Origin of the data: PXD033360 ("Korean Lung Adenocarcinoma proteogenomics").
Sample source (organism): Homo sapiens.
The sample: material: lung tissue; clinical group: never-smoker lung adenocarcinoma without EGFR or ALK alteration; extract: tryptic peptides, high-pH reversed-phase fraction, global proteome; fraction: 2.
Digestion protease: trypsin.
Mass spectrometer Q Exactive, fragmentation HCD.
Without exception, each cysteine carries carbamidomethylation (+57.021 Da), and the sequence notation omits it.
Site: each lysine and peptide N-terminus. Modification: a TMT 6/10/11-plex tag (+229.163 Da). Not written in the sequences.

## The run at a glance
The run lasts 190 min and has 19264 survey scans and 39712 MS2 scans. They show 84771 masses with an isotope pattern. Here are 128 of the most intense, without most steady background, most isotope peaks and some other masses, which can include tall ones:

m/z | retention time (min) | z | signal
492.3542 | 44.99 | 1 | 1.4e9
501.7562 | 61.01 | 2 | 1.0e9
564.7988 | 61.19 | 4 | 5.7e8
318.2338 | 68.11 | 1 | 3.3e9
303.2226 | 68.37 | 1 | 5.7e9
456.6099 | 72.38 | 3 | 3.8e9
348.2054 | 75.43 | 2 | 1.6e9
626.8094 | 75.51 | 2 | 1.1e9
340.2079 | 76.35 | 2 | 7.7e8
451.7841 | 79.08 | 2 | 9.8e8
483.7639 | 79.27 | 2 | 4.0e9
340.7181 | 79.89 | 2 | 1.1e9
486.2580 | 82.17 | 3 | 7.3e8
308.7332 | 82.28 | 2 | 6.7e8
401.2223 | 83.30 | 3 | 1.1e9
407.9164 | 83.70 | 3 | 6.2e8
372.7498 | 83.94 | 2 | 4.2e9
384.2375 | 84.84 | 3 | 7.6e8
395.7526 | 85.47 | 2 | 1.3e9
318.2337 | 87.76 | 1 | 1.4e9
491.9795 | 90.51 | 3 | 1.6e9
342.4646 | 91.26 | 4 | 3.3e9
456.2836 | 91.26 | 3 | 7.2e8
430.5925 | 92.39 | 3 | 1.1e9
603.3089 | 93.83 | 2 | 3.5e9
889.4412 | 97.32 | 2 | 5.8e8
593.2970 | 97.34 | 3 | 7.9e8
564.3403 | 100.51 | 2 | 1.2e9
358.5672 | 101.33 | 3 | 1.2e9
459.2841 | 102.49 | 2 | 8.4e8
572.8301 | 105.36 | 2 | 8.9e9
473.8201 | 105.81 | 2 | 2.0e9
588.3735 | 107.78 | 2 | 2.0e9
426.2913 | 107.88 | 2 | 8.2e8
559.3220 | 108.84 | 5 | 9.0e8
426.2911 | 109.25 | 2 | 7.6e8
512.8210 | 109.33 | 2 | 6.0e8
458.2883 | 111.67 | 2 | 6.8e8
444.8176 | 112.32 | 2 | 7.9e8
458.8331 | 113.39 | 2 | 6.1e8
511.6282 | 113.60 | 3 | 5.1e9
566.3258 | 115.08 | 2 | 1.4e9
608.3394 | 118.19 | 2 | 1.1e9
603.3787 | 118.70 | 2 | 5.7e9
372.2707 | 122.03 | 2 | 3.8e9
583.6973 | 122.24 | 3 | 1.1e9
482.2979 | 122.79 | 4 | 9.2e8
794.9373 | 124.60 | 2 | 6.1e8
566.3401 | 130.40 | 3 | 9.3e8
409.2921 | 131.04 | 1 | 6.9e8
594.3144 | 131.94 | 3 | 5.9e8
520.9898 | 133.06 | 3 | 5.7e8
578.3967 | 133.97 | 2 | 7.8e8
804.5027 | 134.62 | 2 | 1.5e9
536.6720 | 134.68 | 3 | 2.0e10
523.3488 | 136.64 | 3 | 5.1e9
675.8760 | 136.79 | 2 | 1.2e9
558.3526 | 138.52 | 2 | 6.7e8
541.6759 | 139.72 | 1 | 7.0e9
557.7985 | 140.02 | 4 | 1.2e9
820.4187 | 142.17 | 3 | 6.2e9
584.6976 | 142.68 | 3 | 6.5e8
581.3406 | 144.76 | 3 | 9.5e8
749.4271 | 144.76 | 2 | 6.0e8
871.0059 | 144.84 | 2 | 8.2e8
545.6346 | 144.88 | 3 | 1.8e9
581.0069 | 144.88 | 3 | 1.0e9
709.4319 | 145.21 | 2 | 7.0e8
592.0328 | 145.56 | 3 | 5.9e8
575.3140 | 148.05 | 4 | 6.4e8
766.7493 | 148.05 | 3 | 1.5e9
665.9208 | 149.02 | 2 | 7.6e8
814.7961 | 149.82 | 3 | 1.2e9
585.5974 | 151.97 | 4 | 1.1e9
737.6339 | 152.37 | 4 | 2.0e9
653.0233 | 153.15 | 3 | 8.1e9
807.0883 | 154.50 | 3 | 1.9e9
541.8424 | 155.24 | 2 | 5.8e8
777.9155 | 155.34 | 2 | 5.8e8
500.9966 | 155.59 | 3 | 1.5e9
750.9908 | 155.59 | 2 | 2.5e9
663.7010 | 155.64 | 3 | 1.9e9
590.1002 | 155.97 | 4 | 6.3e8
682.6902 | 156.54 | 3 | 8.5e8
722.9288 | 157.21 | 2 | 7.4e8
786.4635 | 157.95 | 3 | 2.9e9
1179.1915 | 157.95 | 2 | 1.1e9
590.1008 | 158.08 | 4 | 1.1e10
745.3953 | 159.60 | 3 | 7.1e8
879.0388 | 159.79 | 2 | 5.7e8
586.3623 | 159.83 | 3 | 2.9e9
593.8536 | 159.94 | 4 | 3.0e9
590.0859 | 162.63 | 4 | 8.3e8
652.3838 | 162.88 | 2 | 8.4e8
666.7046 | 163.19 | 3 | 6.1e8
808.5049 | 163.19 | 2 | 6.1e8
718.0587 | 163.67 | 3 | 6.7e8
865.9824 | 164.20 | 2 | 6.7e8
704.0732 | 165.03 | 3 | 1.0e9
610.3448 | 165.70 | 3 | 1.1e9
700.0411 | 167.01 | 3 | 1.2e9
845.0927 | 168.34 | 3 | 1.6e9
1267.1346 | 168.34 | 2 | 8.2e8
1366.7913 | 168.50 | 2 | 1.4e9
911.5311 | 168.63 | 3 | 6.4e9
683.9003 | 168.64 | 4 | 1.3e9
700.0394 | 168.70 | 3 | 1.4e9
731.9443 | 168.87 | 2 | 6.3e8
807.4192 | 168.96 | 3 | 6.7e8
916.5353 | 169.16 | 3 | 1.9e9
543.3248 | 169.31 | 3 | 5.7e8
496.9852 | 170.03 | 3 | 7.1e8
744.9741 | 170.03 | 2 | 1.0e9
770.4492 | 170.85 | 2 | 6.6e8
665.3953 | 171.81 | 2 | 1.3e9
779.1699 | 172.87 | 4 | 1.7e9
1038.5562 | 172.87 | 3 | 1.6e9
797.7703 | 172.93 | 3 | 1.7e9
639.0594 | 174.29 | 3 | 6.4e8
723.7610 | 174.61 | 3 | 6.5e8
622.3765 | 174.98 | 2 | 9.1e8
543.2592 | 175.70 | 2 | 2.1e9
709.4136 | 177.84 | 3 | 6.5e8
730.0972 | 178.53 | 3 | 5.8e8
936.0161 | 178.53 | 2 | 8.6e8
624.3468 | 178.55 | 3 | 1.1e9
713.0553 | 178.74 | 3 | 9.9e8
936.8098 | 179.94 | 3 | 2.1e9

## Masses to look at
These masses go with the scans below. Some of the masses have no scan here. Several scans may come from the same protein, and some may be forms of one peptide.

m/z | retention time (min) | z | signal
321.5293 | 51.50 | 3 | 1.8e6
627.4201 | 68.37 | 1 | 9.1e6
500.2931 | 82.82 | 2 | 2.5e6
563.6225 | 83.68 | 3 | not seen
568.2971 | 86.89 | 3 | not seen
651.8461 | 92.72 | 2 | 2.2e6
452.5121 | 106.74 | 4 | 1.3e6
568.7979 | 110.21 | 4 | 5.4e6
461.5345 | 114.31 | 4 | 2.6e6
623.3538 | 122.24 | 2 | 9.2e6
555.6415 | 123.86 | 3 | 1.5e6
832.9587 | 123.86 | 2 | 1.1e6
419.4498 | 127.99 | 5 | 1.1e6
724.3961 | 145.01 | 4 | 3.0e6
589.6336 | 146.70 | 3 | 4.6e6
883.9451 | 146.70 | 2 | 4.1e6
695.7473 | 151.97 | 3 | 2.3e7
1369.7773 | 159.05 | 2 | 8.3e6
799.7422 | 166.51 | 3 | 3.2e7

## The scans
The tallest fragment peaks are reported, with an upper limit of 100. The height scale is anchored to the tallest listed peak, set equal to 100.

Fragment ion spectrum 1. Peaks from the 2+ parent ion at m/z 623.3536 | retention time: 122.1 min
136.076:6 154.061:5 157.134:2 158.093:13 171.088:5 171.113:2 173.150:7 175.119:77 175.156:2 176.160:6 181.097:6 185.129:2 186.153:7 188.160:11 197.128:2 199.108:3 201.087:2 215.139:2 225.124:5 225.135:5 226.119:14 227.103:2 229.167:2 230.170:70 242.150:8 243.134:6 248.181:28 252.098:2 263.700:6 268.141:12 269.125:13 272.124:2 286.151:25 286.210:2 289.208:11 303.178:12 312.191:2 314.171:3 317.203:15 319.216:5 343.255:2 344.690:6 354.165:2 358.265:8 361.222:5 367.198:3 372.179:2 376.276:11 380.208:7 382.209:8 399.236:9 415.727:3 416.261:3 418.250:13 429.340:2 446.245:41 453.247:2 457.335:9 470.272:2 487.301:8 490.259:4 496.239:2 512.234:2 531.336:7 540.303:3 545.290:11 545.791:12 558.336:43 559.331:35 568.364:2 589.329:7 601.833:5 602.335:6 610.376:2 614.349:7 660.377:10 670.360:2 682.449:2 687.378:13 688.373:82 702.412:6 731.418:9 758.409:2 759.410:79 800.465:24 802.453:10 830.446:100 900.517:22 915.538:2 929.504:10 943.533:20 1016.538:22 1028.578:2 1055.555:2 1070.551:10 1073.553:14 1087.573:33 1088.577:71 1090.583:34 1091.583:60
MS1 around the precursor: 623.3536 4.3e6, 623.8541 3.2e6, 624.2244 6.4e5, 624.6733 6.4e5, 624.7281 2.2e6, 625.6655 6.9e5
Best hit: SELEAALQR
Match confidence: 0.99
Source protein: Keratin, type II cytoskeletal 8 (KRT8, P05787) (or a close relative)
Assignments:
175.119: y1+ +R
303.178: y2+ +Q
416.261: y3+ +L
487.301: y4+ +A
558.336: y5+ +A
687.378: y6+ +E
800.465: y7+ +L
929.504: y8+ +E
317.203: b1+ +S
446.245: b2+ +E
559.331: b3+ +L
688.373: b4+ +E
759.410: b5+ +A
830.446: b6+ +A
943.533: b7+ +L
158.093: y1-NH3+
286.151: y2-NH3+
399.236: y3-NH3+
470.272: y4-NH3+
670.360: b4-H2O+
289.208: a1+
418.250: a2+
531.336: a3+
660.377: a4+
731.418: a5+
802.453: a6+
915.538: a7+
614.349: precursor-H2O++
157.134: int(AL-CO)
185.129: int(AL)
201.087: int(EA)
215.139: int(EL-CO)
225.124: int(EL-H2O)
242.150: int(LQ)
243.134: int(EL)
272.124: int(EAA)
314.171: int(LEA)
354.165: int(ELE-H2O)
372.179: int(ELE)
230.170: whole tag

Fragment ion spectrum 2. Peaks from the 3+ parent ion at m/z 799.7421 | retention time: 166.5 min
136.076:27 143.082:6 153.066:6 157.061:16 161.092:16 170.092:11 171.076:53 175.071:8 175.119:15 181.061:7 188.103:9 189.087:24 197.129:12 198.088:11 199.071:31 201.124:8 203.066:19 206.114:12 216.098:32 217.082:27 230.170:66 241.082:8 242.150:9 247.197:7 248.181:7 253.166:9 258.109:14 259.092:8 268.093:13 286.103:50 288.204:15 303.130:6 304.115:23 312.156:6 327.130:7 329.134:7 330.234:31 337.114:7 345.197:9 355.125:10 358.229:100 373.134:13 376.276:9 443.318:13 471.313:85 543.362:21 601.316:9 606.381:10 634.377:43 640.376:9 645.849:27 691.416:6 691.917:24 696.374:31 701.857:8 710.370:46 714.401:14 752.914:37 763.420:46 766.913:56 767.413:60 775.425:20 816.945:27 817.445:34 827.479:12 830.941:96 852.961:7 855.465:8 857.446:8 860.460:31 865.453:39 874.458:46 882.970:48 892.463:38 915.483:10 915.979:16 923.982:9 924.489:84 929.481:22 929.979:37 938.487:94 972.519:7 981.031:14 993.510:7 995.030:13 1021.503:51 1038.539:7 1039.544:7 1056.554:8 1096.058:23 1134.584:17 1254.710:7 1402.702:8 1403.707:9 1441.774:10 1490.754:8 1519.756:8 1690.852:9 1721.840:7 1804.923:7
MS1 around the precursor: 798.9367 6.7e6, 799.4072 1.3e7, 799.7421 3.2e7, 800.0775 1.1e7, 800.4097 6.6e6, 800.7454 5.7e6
Best hit: QLYEEEIRELQSQISDTS
Match confidence: 0.90
Source protein: Keratin, type II cytoskeletal 8 (KRT8, P05787) (or a close relative)
Assignments:
358.229: b1+ +Q
471.313: b2+ +L
634.377: b3+ +Y
763.420: b4+ +E
892.463: b5+ +E
1021.503: b6+ +E
1134.584: b7+ +I
645.849: b8++ +R
710.370: b9++ +E
766.913: b10++ +L
830.941: b11++ +Q
874.458: b12++ +S
938.487: b13++ +Q
995.030: b14++ +I
1038.539: b15++ +S
1096.058: b16++ +D
189.087: y2-H2O+
304.115: y3-H2O+
1402.702: b9-NH3+
701.857: b9-NH3++
865.453: b12-H2O++
929.481: b13-H2O++
929.979: b13-NH3++
330.234: a1+
443.318: a2+
606.381: a3+
993.510: a6+
175.071: int(SD-CO)
188.103: int(QS-CO)
198.088: int(QS-H2O)
199.071: int(DT-H2O)
201.124: int(IS)
203.066: int(SD)
216.098: int(QS)
217.082: int(DT)
241.082: int(EE-H2O)
242.150: int(LQ)
259.092: int(EE)
136.076: immonium Y
230.170: whole tag
767.413: b10++ isotope
1403.707: b9-NH3+ isotope

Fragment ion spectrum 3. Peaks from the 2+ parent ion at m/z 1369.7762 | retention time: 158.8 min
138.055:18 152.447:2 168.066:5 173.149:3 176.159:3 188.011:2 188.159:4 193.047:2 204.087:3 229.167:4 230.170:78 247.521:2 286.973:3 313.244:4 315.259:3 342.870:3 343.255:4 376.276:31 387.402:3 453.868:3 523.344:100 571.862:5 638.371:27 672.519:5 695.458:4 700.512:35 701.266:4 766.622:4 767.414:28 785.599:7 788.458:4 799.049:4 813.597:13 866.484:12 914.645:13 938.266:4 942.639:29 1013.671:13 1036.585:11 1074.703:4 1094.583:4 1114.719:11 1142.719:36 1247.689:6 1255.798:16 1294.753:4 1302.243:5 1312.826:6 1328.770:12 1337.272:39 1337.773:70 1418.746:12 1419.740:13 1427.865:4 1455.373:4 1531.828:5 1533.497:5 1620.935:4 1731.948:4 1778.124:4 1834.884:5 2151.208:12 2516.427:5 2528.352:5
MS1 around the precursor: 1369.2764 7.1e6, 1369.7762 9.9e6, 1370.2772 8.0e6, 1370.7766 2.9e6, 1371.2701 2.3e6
Best hit: LKLEAELGNM[Oxidation]QGLVEDFK selected as M+1
Match confidence: 0.95
Source protein: Keratin, type II cytoskeletal 8 (KRT8, P05787) (or a close relative)
Assignments:
376.276: y1+ +K
523.344: y2+ +F
638.371: y3+ +D
767.414: y4+ +E
866.484: y5+ +V
1036.585: y7+ +GL
343.255: b1+ +L
700.512: b2+ +K
813.597: b3+ +L
942.639: b4+ +E
1013.671: b5+ +A
1142.719: b6+ +E
1255.798: b7+ +L
1312.826: b8+ +G
1247.689: y9-CH4SO+
1418.746: y11-CH4SO+
1531.828: y12-CH4SO+
2151.208: b16-CH4SO+
315.259: a1+
672.519: a2+
785.599: a3+
914.645: a4+
1114.719: a6+
1337.272: precursor-CH4SO++
230.170: whole tag
1337.773: precursor-CH4SO++ isotope
1419.740: y11-CH4SO+ isotope

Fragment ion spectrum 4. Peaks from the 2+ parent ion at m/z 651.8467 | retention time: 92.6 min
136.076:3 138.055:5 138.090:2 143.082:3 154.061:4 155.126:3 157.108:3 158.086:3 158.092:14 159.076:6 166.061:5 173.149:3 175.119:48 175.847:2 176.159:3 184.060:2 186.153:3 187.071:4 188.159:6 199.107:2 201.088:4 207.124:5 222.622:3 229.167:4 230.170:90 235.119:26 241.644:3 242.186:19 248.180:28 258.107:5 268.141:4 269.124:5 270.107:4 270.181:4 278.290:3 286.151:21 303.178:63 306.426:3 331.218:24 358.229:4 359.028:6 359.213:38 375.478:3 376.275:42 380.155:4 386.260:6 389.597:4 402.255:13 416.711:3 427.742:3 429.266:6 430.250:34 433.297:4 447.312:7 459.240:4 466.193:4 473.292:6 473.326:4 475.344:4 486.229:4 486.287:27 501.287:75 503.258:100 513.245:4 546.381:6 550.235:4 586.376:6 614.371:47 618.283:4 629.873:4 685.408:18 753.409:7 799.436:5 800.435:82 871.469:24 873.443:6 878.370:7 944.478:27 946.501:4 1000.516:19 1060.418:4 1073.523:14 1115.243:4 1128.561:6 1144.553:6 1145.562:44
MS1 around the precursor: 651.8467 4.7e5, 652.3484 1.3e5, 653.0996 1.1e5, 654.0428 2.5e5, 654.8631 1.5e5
Best hit: EAAIADAEQR
Match confidence: 0.99
Source protein: Keratin, type II cytoskeletal 8 (KRT8, P05787) (or a close relative)
Assignments:
175.119: y1+ +R
303.178: y2+ +Q
503.258: y4+ +AE
618.283: y5+ +D
873.443: y8+ +AIA
944.478: y9+ +A
359.213: b1+ +E
430.250: b2+ +A
501.287: b3+ +A
614.371: b4+ +I
685.408: b5+ +A
800.435: b6+ +D
871.469: b7+ +A
1000.516: b8+ +E
157.108: y1-H2O+
158.092: y1-NH3+
286.151: y2-NH3+
486.229: y4-NH3+
331.218: a1+
402.255: a2+
473.292: a3+
586.376: a4+
143.082: int(AA)
159.076: int(AD-CO)
187.071: int(AD)
201.088: int(AE)
258.107: int(EQ)
230.170: whole tag

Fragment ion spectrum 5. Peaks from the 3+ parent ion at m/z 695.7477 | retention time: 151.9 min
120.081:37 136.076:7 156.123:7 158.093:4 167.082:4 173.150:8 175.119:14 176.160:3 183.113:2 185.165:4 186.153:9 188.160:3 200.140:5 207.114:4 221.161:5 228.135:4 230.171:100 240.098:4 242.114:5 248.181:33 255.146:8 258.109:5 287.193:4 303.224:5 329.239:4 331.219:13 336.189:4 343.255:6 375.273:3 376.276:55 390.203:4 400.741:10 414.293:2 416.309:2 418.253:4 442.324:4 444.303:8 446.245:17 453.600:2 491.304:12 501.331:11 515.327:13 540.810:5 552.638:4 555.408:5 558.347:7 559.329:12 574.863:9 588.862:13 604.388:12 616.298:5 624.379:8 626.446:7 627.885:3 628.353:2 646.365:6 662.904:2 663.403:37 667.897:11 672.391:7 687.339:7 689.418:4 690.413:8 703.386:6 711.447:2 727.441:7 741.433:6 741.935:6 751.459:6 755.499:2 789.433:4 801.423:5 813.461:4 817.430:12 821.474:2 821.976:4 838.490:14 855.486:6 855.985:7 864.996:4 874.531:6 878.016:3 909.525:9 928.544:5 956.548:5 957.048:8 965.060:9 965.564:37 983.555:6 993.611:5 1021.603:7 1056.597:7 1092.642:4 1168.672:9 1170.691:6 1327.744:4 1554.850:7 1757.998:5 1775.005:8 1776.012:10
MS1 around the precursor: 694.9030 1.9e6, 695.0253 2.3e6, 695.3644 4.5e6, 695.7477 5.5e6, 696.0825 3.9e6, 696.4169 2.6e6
Best hit: TLNNKFASFIDK
Match confidence: 0.99
Source protein: Keratin, type II cytoskeletal 8 (KRT8, P05787) (or a close relative)
Assignments:
376.276: y1+ +K
491.304: y2+ +D
604.388: y3+ +I
751.459: y4+ +F
838.490: y5+ +S
909.525: y6+ +A
1056.597: y7+ +F
821.474: y10++ +NNK
878.016: y11++ +L
331.219: b1+ +T
444.303: b2+ +L
558.347: b3+ +N
672.391: b4+ +N
515.327: b5++ +K
588.862: b6++ +F
624.379: b7++ +A
667.897: b8++ +S
741.433: b9++ +F
855.486: b11++ +ID
303.224: a1+
416.309: a2+
663.403: int(KFAS)
690.413: int(NKFA)
120.081: immonium F
230.171: whole tag
741.935: b9++ isotope
821.976: y10++ isotope
855.985: b11++ isotope

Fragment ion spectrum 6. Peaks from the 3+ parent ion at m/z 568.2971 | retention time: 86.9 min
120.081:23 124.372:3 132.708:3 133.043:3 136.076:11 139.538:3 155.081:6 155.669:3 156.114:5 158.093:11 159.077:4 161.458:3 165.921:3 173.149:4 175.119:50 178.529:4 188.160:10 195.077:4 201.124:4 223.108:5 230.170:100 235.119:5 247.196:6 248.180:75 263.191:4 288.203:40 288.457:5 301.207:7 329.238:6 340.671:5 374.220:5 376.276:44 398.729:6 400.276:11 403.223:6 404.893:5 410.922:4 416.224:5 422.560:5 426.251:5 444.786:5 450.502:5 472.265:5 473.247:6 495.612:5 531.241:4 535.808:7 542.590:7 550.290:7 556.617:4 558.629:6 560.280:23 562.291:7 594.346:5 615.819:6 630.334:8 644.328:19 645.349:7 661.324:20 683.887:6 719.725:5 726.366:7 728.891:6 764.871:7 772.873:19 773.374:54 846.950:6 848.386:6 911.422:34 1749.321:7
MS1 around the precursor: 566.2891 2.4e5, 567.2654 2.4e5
Best hit: AFSSR[Methyl]SYTSGPGSR
Match confidence: 0.85
Source protein: Keratin, type II cytoskeletal 8 (KRT8, P05787) (or a close relative)
Assignments:
175.119: y1+ +R
416.224: y4+ +PGS
473.247: y5+ +G
560.280: y6+ +S
661.324: y7+ +T
911.422: y9+ +SY
301.207: b1+ +A
615.819: b9++
644.328: b10++ +G
158.093: y1-NH3+
562.291: precursor-H2O+++
120.081: immonium F
136.076: immonium Y
230.170: whole tag

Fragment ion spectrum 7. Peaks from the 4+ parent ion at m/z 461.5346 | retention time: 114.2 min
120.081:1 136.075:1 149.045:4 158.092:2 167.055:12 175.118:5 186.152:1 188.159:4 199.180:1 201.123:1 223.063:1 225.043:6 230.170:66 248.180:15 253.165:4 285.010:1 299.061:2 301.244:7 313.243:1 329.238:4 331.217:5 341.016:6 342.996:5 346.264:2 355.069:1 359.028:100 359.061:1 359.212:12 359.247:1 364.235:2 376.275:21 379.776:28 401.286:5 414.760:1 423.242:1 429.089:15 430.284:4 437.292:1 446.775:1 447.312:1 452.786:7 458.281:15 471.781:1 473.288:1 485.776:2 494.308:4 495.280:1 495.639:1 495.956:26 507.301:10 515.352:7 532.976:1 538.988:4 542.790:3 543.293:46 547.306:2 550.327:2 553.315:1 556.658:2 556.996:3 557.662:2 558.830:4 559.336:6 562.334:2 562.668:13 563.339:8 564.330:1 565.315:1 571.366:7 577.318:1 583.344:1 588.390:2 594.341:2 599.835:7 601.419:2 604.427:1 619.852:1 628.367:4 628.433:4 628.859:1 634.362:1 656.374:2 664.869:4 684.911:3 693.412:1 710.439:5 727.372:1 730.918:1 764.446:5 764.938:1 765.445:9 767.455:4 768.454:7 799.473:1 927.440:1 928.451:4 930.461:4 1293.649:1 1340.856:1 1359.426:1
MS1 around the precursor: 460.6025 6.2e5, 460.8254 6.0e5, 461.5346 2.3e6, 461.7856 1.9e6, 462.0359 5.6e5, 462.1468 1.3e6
Best hit: EVLRENDLLRK
Match confidence: 0.99
Source protein: ELKS/Rab6-interacting/CAST family member 1 (ERC1, Q8IUD2)
Assignments:
376.275: y1+ +K
379.776: y4++ +LLR
437.292: y5++ +D
494.308: y6++ +N
558.830: y7++ +E
693.412: y9++ +LR
495.639: y10+++ +V
359.212: b1+ +E
458.281: b2+ +V
571.366: b3+ +L
364.235: b4++ +R
485.776: b6++ +EN
543.293: b7++ +D
599.835: b8++ +L
656.374: b9++ +L
359.247: y1-NH3+
515.352: y2-NH3+
628.433: y3-NH3+
550.327: y7-NH3++
628.367: y8-NH3++
684.911: y9-NH3++
710.439: b4-NH3+
331.217: a1+
430.284: a2+
230.170: whole tag

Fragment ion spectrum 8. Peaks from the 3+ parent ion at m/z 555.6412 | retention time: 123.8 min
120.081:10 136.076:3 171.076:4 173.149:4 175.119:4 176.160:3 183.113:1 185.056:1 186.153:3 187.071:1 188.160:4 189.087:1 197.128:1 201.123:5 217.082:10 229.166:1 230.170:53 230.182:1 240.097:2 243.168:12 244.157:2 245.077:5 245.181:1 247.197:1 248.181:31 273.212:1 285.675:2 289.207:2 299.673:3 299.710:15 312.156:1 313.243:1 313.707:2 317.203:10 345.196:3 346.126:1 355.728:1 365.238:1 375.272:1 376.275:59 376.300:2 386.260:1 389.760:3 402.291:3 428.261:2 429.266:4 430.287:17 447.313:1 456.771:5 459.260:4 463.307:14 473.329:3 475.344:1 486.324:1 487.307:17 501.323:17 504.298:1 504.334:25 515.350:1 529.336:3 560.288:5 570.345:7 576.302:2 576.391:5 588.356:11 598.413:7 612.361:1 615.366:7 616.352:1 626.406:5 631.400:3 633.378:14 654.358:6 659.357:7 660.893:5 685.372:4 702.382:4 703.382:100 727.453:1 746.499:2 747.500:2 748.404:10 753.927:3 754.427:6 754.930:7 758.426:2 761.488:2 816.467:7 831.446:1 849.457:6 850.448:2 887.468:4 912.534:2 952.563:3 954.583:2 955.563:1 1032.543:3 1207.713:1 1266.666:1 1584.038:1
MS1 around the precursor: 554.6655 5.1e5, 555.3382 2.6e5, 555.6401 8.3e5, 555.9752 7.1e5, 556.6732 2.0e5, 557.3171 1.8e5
Best hit: SLASDITDEQK
Match confidence: 0.99
Source protein: Ribosyldihydronicotinamide dehydrogenase [quinone] (NQO2, P16083)
Assignments:
376.275: y1+ +K
504.334: y2+ +Q
633.378: y3+ +E
748.404: y4+ +D
849.457: y5+ +T
317.203: b1+ +S
430.287: b2+ +L
501.323: b3+ +A
588.356: b4+ +S
703.382: b5+ +D
816.467: b6+ +I
1032.543: b8+ +TD
486.324: y2-H2O+
487.307: y2-NH3+
244.157: y2-NH3++
615.366: y3-H2O+
616.352: y3-NH3+
831.446: y5-H2O+
570.345: b4-H2O+
685.372: b5-H2O+
289.207: a1+
402.291: a2+
473.329: a3+
189.087: int(TD-CO)
217.082: int(TD)
245.077: int(DE)
346.126: int(TDE)
230.170: whole tag

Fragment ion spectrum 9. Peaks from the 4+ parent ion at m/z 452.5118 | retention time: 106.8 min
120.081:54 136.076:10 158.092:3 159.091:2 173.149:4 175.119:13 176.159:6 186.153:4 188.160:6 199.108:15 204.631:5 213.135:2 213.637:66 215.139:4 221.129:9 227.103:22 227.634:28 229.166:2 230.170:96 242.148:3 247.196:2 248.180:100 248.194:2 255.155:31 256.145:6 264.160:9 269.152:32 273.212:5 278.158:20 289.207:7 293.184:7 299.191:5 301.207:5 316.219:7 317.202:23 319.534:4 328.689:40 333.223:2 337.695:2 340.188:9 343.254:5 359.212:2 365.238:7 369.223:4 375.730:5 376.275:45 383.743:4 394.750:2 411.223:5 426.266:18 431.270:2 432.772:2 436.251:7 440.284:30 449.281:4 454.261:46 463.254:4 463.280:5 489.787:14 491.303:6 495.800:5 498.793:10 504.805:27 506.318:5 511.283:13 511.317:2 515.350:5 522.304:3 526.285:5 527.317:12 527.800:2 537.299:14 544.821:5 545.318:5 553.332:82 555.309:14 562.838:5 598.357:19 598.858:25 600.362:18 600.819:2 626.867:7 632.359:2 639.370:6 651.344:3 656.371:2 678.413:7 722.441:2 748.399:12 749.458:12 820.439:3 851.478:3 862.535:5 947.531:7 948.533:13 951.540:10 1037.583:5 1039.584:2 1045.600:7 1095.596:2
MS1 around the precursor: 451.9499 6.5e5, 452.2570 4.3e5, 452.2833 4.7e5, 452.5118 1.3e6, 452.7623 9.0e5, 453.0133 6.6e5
Best hit: SHTFPELAYRK
Match confidence: 0.99
Source protein: Phenylalanine--tRNA ligase beta subunit (FARSB, Q9NSD9)
Assignments:
376.275: y1+ +K
383.743: y4++ +AYR
440.284: y5++ +L
504.805: y6++ +E
553.332: y7++ +P
369.223: y7+++
626.867: y8++ +F
317.202: b1+ +S
454.261: b2+ +H
227.634: b2++
555.309: b3+ +T
278.158: b3++
515.350: y2-NH3+
678.413: y3-NH3+
862.535: y5-NH3+
495.800: y6-H2O++
544.821: y7-NH3++
436.251: b2-H2O+
537.299: b3-H2O+
269.152: b3-H2O++
289.207: a1+
426.266: a2+
527.317: a3+
199.108: int(PE-CO)
227.103: int(PE)
340.188: int(PEL)
411.223: int(PELA)
120.081: immonium F
136.076: immonium Y
230.170: whole tag
545.318: y7-NH3++ isotope

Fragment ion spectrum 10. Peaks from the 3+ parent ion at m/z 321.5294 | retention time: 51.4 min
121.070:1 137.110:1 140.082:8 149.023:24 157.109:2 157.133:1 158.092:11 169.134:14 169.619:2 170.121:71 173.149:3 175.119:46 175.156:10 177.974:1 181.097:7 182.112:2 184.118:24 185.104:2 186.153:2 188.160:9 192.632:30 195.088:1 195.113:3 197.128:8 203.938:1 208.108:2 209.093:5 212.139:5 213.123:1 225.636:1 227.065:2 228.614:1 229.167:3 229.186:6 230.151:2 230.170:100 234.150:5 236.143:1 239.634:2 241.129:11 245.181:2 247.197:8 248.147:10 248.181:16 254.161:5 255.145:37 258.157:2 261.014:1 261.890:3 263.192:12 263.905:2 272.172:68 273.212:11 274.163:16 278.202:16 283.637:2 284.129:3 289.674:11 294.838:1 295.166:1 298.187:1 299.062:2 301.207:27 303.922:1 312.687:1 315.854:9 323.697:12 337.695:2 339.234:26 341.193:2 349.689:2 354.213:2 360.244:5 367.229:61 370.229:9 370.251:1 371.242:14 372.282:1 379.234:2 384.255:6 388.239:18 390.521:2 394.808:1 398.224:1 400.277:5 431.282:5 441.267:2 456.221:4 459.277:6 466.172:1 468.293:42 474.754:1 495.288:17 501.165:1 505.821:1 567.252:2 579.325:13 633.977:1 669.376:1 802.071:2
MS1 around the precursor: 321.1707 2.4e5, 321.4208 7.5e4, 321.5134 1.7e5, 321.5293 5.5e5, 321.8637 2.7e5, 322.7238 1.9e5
Best hit: AHGPVPR
Match confidence: 0.60
Source protein: snRNA-activating protein complex subunit 4 (SNAPC4, Q5SXM2), if the peptide is right
Assignments:
175.119: y1+ +R
272.172: y2+ +P
371.242: y3+ +V
468.293: y4+ +P
301.207: b1+ +A
495.288: b3+ +HG
248.147: b3++
157.109: y1-H2O+
158.092: y1-NH3+
254.161: y2-H2O+
255.145: y2-NH3+
354.213: y3-NH3+
273.212: a1+
315.854: precursor-NH3+++
230.170: whole tag

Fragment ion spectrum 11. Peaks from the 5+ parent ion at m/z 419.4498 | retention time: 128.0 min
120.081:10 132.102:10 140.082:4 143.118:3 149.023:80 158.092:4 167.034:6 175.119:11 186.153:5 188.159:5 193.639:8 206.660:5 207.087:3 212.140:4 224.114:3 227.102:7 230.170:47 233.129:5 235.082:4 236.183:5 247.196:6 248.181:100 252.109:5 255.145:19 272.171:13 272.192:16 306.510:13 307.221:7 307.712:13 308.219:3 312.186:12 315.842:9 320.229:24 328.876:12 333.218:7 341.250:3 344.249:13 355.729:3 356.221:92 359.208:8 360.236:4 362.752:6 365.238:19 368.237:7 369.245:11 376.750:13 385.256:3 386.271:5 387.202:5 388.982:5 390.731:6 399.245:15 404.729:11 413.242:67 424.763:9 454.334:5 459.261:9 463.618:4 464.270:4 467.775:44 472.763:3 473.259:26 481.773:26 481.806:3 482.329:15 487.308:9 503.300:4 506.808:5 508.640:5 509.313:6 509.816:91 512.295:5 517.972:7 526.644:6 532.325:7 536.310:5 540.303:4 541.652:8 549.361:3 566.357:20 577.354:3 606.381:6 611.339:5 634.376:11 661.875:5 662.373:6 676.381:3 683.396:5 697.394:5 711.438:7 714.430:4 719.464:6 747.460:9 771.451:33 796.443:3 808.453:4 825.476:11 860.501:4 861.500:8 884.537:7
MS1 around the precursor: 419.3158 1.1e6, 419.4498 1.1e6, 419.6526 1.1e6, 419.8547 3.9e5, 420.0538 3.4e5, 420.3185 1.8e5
Best hit: unidentified

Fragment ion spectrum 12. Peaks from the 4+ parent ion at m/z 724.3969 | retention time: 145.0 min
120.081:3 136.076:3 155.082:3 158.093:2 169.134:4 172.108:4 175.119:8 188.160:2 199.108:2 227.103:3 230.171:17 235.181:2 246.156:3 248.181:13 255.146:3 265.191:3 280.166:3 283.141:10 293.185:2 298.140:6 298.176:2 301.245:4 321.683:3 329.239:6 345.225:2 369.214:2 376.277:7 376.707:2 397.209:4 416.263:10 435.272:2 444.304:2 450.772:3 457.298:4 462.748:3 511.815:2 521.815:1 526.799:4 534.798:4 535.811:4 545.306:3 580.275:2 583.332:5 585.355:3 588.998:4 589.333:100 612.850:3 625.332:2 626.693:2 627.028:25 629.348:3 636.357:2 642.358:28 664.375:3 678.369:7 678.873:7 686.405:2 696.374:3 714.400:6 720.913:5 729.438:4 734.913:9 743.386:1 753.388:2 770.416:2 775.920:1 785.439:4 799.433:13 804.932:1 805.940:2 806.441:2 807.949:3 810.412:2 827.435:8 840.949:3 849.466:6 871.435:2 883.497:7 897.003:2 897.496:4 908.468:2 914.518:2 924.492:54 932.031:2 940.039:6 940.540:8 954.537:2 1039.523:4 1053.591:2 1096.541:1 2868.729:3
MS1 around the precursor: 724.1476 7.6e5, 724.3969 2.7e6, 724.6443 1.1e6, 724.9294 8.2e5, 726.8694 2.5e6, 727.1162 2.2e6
Best hit: VQQELSRPGMLEM[Oxidation]LLPGQPEAVAR
Match confidence: 0.90
Source protein: Glutathione synthetase (GSS, P48637)
Assignments:
175.119: y1+ +R
246.156: y2+ +A
345.225: y3+ +V
416.263: y4+ +A
545.306: y5+ +E
642.358: y6+ +P
321.683: y6++
770.416: y7+ +Q
827.435: y8+ +G
924.492: y9+ +P
462.748: y9++
329.239: b1+ +V
457.298: b2+ +Q
585.355: b3+ +Q
714.400: b4+ +E
914.518: b6+ +LS
535.811: b7++ +R
612.850: b9++ +PG
678.369: b10++ +M
734.913: b11++ +L
799.433: b12++ +E
158.093: y1-NH3+
625.332: y6-NH3+
753.388: y7-NH3+
376.707: y7-H2O++
810.412: y8-NH3+
897.496: b6-NH3+
1053.591: b7-NH3+
301.245: a1+
686.405: a4+
283.141: int(PGQ)
298.140: int(PEA)
397.209: int(PEAV)
580.275: int(PGQPEA)
230.171: whole tag
678.873: b10++ isotope

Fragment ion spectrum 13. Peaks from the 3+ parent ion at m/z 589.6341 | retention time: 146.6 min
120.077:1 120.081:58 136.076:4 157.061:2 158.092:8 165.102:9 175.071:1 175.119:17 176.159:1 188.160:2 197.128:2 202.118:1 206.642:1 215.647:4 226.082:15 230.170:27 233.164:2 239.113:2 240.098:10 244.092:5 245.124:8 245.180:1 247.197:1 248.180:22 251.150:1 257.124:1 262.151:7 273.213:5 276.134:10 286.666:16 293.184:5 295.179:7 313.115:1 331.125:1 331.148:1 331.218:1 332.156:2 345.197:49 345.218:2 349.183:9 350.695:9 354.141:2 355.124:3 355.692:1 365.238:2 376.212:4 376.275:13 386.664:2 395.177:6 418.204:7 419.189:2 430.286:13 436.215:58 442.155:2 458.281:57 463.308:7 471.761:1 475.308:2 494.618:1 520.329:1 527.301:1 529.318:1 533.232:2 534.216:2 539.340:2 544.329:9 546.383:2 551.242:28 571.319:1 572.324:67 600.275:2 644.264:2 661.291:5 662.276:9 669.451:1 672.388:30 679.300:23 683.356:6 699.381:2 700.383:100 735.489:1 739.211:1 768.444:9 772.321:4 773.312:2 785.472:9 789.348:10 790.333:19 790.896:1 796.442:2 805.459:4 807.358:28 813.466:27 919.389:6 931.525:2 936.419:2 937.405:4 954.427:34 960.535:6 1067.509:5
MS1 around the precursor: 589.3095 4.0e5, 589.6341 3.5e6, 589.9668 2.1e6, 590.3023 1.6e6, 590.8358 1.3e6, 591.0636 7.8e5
Best hit: DLNQLFQQDSSSR
Match confidence: 0.99
Source protein: ELKS/Rab6-interacting/CAST family member 1 (ERC1, Q8IUD2)
Assignments:
175.119: y1+ +R
262.151: y2+ +S
349.183: y3+ +S
436.215: y4+ +S
551.242: y5+ +D
679.300: y6+ +Q
807.358: y7+ +Q
954.427: y8+ +F
1067.509: y9+ +L
345.197: b1+ +D
458.281: b2+ +L
572.324: b3+ +N
700.383: b4+ +Q
813.466: b5+ +L
960.535: b6+ +F
158.092: y1-NH3+
245.124: y2-NH3+
332.156: y3-NH3+
418.204: y4-H2O+
419.189: y4-NH3+
533.232: y5-H2O+
534.216: y5-NH3+
661.291: y6-H2O+
662.276: y6-NH3+
331.148: y6-H2O++
789.348: y7-H2O+
790.333: y7-NH3+
395.177: y7-H2O++
936.419: y8-H2O+
937.405: y8-NH3+
683.356: b4-NH3+
796.442: b5-NH3+
430.286: a2+
544.329: a3+
672.388: a4+
785.472: a5+
157.061: int(SS-H2O)
175.071: int(SS)
244.092: int(QD)
257.124: int(QQ)
276.134: int(FQ)
313.115: int(QDS-H2O)
331.125: int(QDS)
120.081: immonium F
230.170: whole tag

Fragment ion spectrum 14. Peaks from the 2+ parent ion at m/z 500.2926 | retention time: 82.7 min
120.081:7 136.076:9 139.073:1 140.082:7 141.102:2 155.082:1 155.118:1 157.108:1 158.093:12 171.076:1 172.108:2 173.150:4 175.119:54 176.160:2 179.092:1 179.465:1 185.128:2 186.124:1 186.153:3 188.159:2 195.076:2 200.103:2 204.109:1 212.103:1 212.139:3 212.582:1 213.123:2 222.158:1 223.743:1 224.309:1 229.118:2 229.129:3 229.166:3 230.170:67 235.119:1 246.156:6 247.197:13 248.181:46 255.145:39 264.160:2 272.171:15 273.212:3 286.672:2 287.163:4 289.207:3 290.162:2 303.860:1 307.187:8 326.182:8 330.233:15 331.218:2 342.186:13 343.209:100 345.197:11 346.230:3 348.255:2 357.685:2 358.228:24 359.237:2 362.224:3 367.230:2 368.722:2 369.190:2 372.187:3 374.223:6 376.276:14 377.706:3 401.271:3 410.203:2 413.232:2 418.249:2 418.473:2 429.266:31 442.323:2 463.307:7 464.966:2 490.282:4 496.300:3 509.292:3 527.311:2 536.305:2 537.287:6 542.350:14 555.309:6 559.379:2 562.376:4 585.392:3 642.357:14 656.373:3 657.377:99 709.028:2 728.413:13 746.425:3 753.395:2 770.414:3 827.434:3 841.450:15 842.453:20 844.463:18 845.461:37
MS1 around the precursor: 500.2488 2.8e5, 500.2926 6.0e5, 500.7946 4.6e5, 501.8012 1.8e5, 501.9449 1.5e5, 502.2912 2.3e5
Best hit: QALDAPR
Match confidence: 0.98
Source protein: Mitochondrial potassium channel ATP-binding subunit (ABCB8, Q9NUT2)
Assignments:
175.119: y1+ +R
272.171: y2+ +P
343.209: y3+ +A
642.357: y6+ +ALD
358.228: b1+ +Q
429.266: b2+ +A
542.350: b3+ +L
657.377: b4+ +D
728.413: b5+ +A
157.108: y1-H2O+
158.093: y1-NH3+
255.145: y2-NH3+
326.182: y3-NH3+
330.233: a1+
401.271: a2+
185.128: int(AL)
229.118: int(LD)
230.170: whole tag

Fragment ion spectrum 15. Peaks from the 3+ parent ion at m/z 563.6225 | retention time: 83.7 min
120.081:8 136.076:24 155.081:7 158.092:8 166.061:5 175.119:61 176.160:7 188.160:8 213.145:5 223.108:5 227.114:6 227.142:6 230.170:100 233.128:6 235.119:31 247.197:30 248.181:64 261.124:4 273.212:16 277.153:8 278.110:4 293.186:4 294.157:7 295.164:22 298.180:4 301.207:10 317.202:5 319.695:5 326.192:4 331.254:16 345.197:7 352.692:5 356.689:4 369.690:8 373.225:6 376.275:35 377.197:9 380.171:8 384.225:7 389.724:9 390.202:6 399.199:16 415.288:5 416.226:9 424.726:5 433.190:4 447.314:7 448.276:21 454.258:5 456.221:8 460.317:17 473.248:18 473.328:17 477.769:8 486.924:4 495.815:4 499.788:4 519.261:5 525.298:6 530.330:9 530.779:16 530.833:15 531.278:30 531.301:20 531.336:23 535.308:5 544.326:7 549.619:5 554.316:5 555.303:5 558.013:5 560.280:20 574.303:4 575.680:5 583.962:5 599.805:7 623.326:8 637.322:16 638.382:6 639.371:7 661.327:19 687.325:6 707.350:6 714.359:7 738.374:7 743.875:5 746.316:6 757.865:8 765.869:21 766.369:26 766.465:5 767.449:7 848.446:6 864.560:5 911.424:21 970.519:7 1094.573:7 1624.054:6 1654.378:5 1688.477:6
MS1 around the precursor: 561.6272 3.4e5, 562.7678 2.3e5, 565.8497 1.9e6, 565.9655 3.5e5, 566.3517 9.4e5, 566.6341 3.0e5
Compared with scan 6, this peptide measures about 14.02 Da lighter. Shared peaks include that scan's b1+, y1+, y4+, y5+, y6+, y7+ and y9+. Shifted by that mass, divided by the ion's charge: that scan's b10++ to 637.322.
Best hit: AFSSRSYTSGPGSR
Match confidence: 0.99
Source protein: Keratin, type II cytoskeletal 8 (KRT8, P05787) (or a close relative)
Assignments:
175.119: y1+ +R
416.226: y4+ +PGS
473.248: y5+ +G
560.280: y6+ +S
661.327: y7+ +T
911.424: y9+ +SY
301.207: b1+ +A
448.276: b2+ +F
535.308: b3+ +S
389.724: b5++ +SR
637.322: b10++
714.359: b12++ +PG
158.092: y1-NH3+
399.199: y4-NH3+
848.446: b6-NH3+
424.726: b6-NH3++
599.805: b9-H2O++
273.212: a1+
120.081: immonium F
136.076: immonium Y
230.170: whole tag

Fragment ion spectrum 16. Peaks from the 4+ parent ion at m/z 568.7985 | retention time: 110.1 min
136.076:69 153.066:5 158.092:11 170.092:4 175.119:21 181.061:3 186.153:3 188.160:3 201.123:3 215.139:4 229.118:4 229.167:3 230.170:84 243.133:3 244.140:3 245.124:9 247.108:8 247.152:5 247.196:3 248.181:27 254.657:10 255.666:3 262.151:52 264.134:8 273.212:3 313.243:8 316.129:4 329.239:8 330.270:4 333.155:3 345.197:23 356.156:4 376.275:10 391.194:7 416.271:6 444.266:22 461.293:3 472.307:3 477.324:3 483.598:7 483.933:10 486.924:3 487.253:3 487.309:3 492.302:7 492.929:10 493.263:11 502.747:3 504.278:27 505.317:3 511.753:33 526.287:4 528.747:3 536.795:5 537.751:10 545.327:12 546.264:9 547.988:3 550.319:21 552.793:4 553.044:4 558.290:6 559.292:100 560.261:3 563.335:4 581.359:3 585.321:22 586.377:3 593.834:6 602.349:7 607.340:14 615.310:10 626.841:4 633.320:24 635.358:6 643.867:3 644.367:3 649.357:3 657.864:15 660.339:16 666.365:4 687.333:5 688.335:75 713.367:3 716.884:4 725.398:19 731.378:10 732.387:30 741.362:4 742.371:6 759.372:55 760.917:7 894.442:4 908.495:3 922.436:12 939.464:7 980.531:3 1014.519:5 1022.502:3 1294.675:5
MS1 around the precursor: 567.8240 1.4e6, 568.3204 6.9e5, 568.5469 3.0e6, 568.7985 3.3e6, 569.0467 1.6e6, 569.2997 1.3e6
Best hit: DVDEAYM[Oxidation]NKVELESR
Match confidence: 0.90
Source protein: Keratin, type II cytoskeletal 8 (KRT8, P05787) (or a close relative)
Assignments:
175.119: y1+ +R
262.151: y2+ +S
391.194: y3+ +E
504.278: y4+ +L
633.320: y5+ +E
732.387: y6+ +V
545.327: y7++ +K
602.349: y8++ +N
345.197: b1+ +D
444.266: b2+ +V
559.292: b3+ +D
688.335: b4+ +E
759.372: b5+ +A
922.436: b6+ +Y
158.092: y1-NH3+
244.140: y2-H2O+
245.124: y2-NH3+
487.253: y4-NH3+
615.310: y5-H2O+
593.834: y8-NH3++
741.362: b5-H2O+
416.271: a2+
660.339: a4+
731.378: a5+
894.442: a6+
552.793: precursor-CH4SO++++
201.123: int(VE-CO)
215.139: int(EL-CO)
229.118: int(VE)
243.133: int(EL)
472.307: int(NK)
586.377: int(KVE)
136.076: immonium Y
230.170: whole tag
553.044: precursor-CH4SO++++ isotope

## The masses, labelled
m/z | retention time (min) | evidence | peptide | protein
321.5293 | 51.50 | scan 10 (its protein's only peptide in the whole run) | AHGPVPR (uncertain) | SNAPC4, if the peptide is right (rests on one peptide)
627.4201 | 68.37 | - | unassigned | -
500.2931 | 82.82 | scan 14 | QALDAPR | ABCB8
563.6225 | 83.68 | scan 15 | AFSSRSYTSGPGSR | KRT8 (or a close relative)
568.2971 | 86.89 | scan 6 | AFSSR[Methyl]SYTSGPGSR | KRT8 (or a close relative)
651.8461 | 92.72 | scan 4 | EAAIADAEQR | KRT8 (or a close relative)
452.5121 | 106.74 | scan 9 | SHTFPELAYRK | FARSB
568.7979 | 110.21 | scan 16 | DVDEAYM[Oxidation]NKVELESR | KRT8 (or a close relative)
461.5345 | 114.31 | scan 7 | EVLRENDLLRK | ERC1
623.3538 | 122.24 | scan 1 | SELEAALQR | KRT8 (or a close relative)
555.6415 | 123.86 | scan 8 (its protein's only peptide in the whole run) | SLASDITDEQK | NQO2 (rests on one peptide)
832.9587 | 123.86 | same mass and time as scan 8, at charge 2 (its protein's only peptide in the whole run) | SLASDITDEQK | NQO2 (rests on one peptide)
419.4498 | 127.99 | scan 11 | unassigned | -
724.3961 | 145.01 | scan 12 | VQQELSRPGMLEM[Oxidation]LLPGQPEAVAR | GSS
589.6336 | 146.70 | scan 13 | DLNQLFQQDSSSR | ERC1
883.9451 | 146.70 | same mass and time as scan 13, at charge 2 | DLNQLFQQDSSSR | ERC1
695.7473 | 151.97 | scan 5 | TLNNKFASFIDK | KRT8 (or a close relative)
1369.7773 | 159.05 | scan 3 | LKLEAELGNM[Oxidation]QGLVEDFK selected as M+1 | KRT8 (or a close relative)
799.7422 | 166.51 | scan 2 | QLYEEEIRELQSQISDTS | KRT8 (or a close relative)

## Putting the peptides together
- Scans 1, 2, 3, 4, 5, 6, 15 and 16: 7 peptides of Keratin, type II cytoskeletal 8 (KRT8, P05787). These scans cover residues 19-32, 97-108, 159-176, 199-213, 226-243, 332-341 and 354-362 of its 483 residues. 1 of the peptides could also come from a close relative.
- Scans 7 and 13: 2 peptides of ELKS/Rab6-interacting/CAST family member 1 (ERC1, Q8IUD2). These scans cover residues 160-170 and 241-253 of its 1116 residues.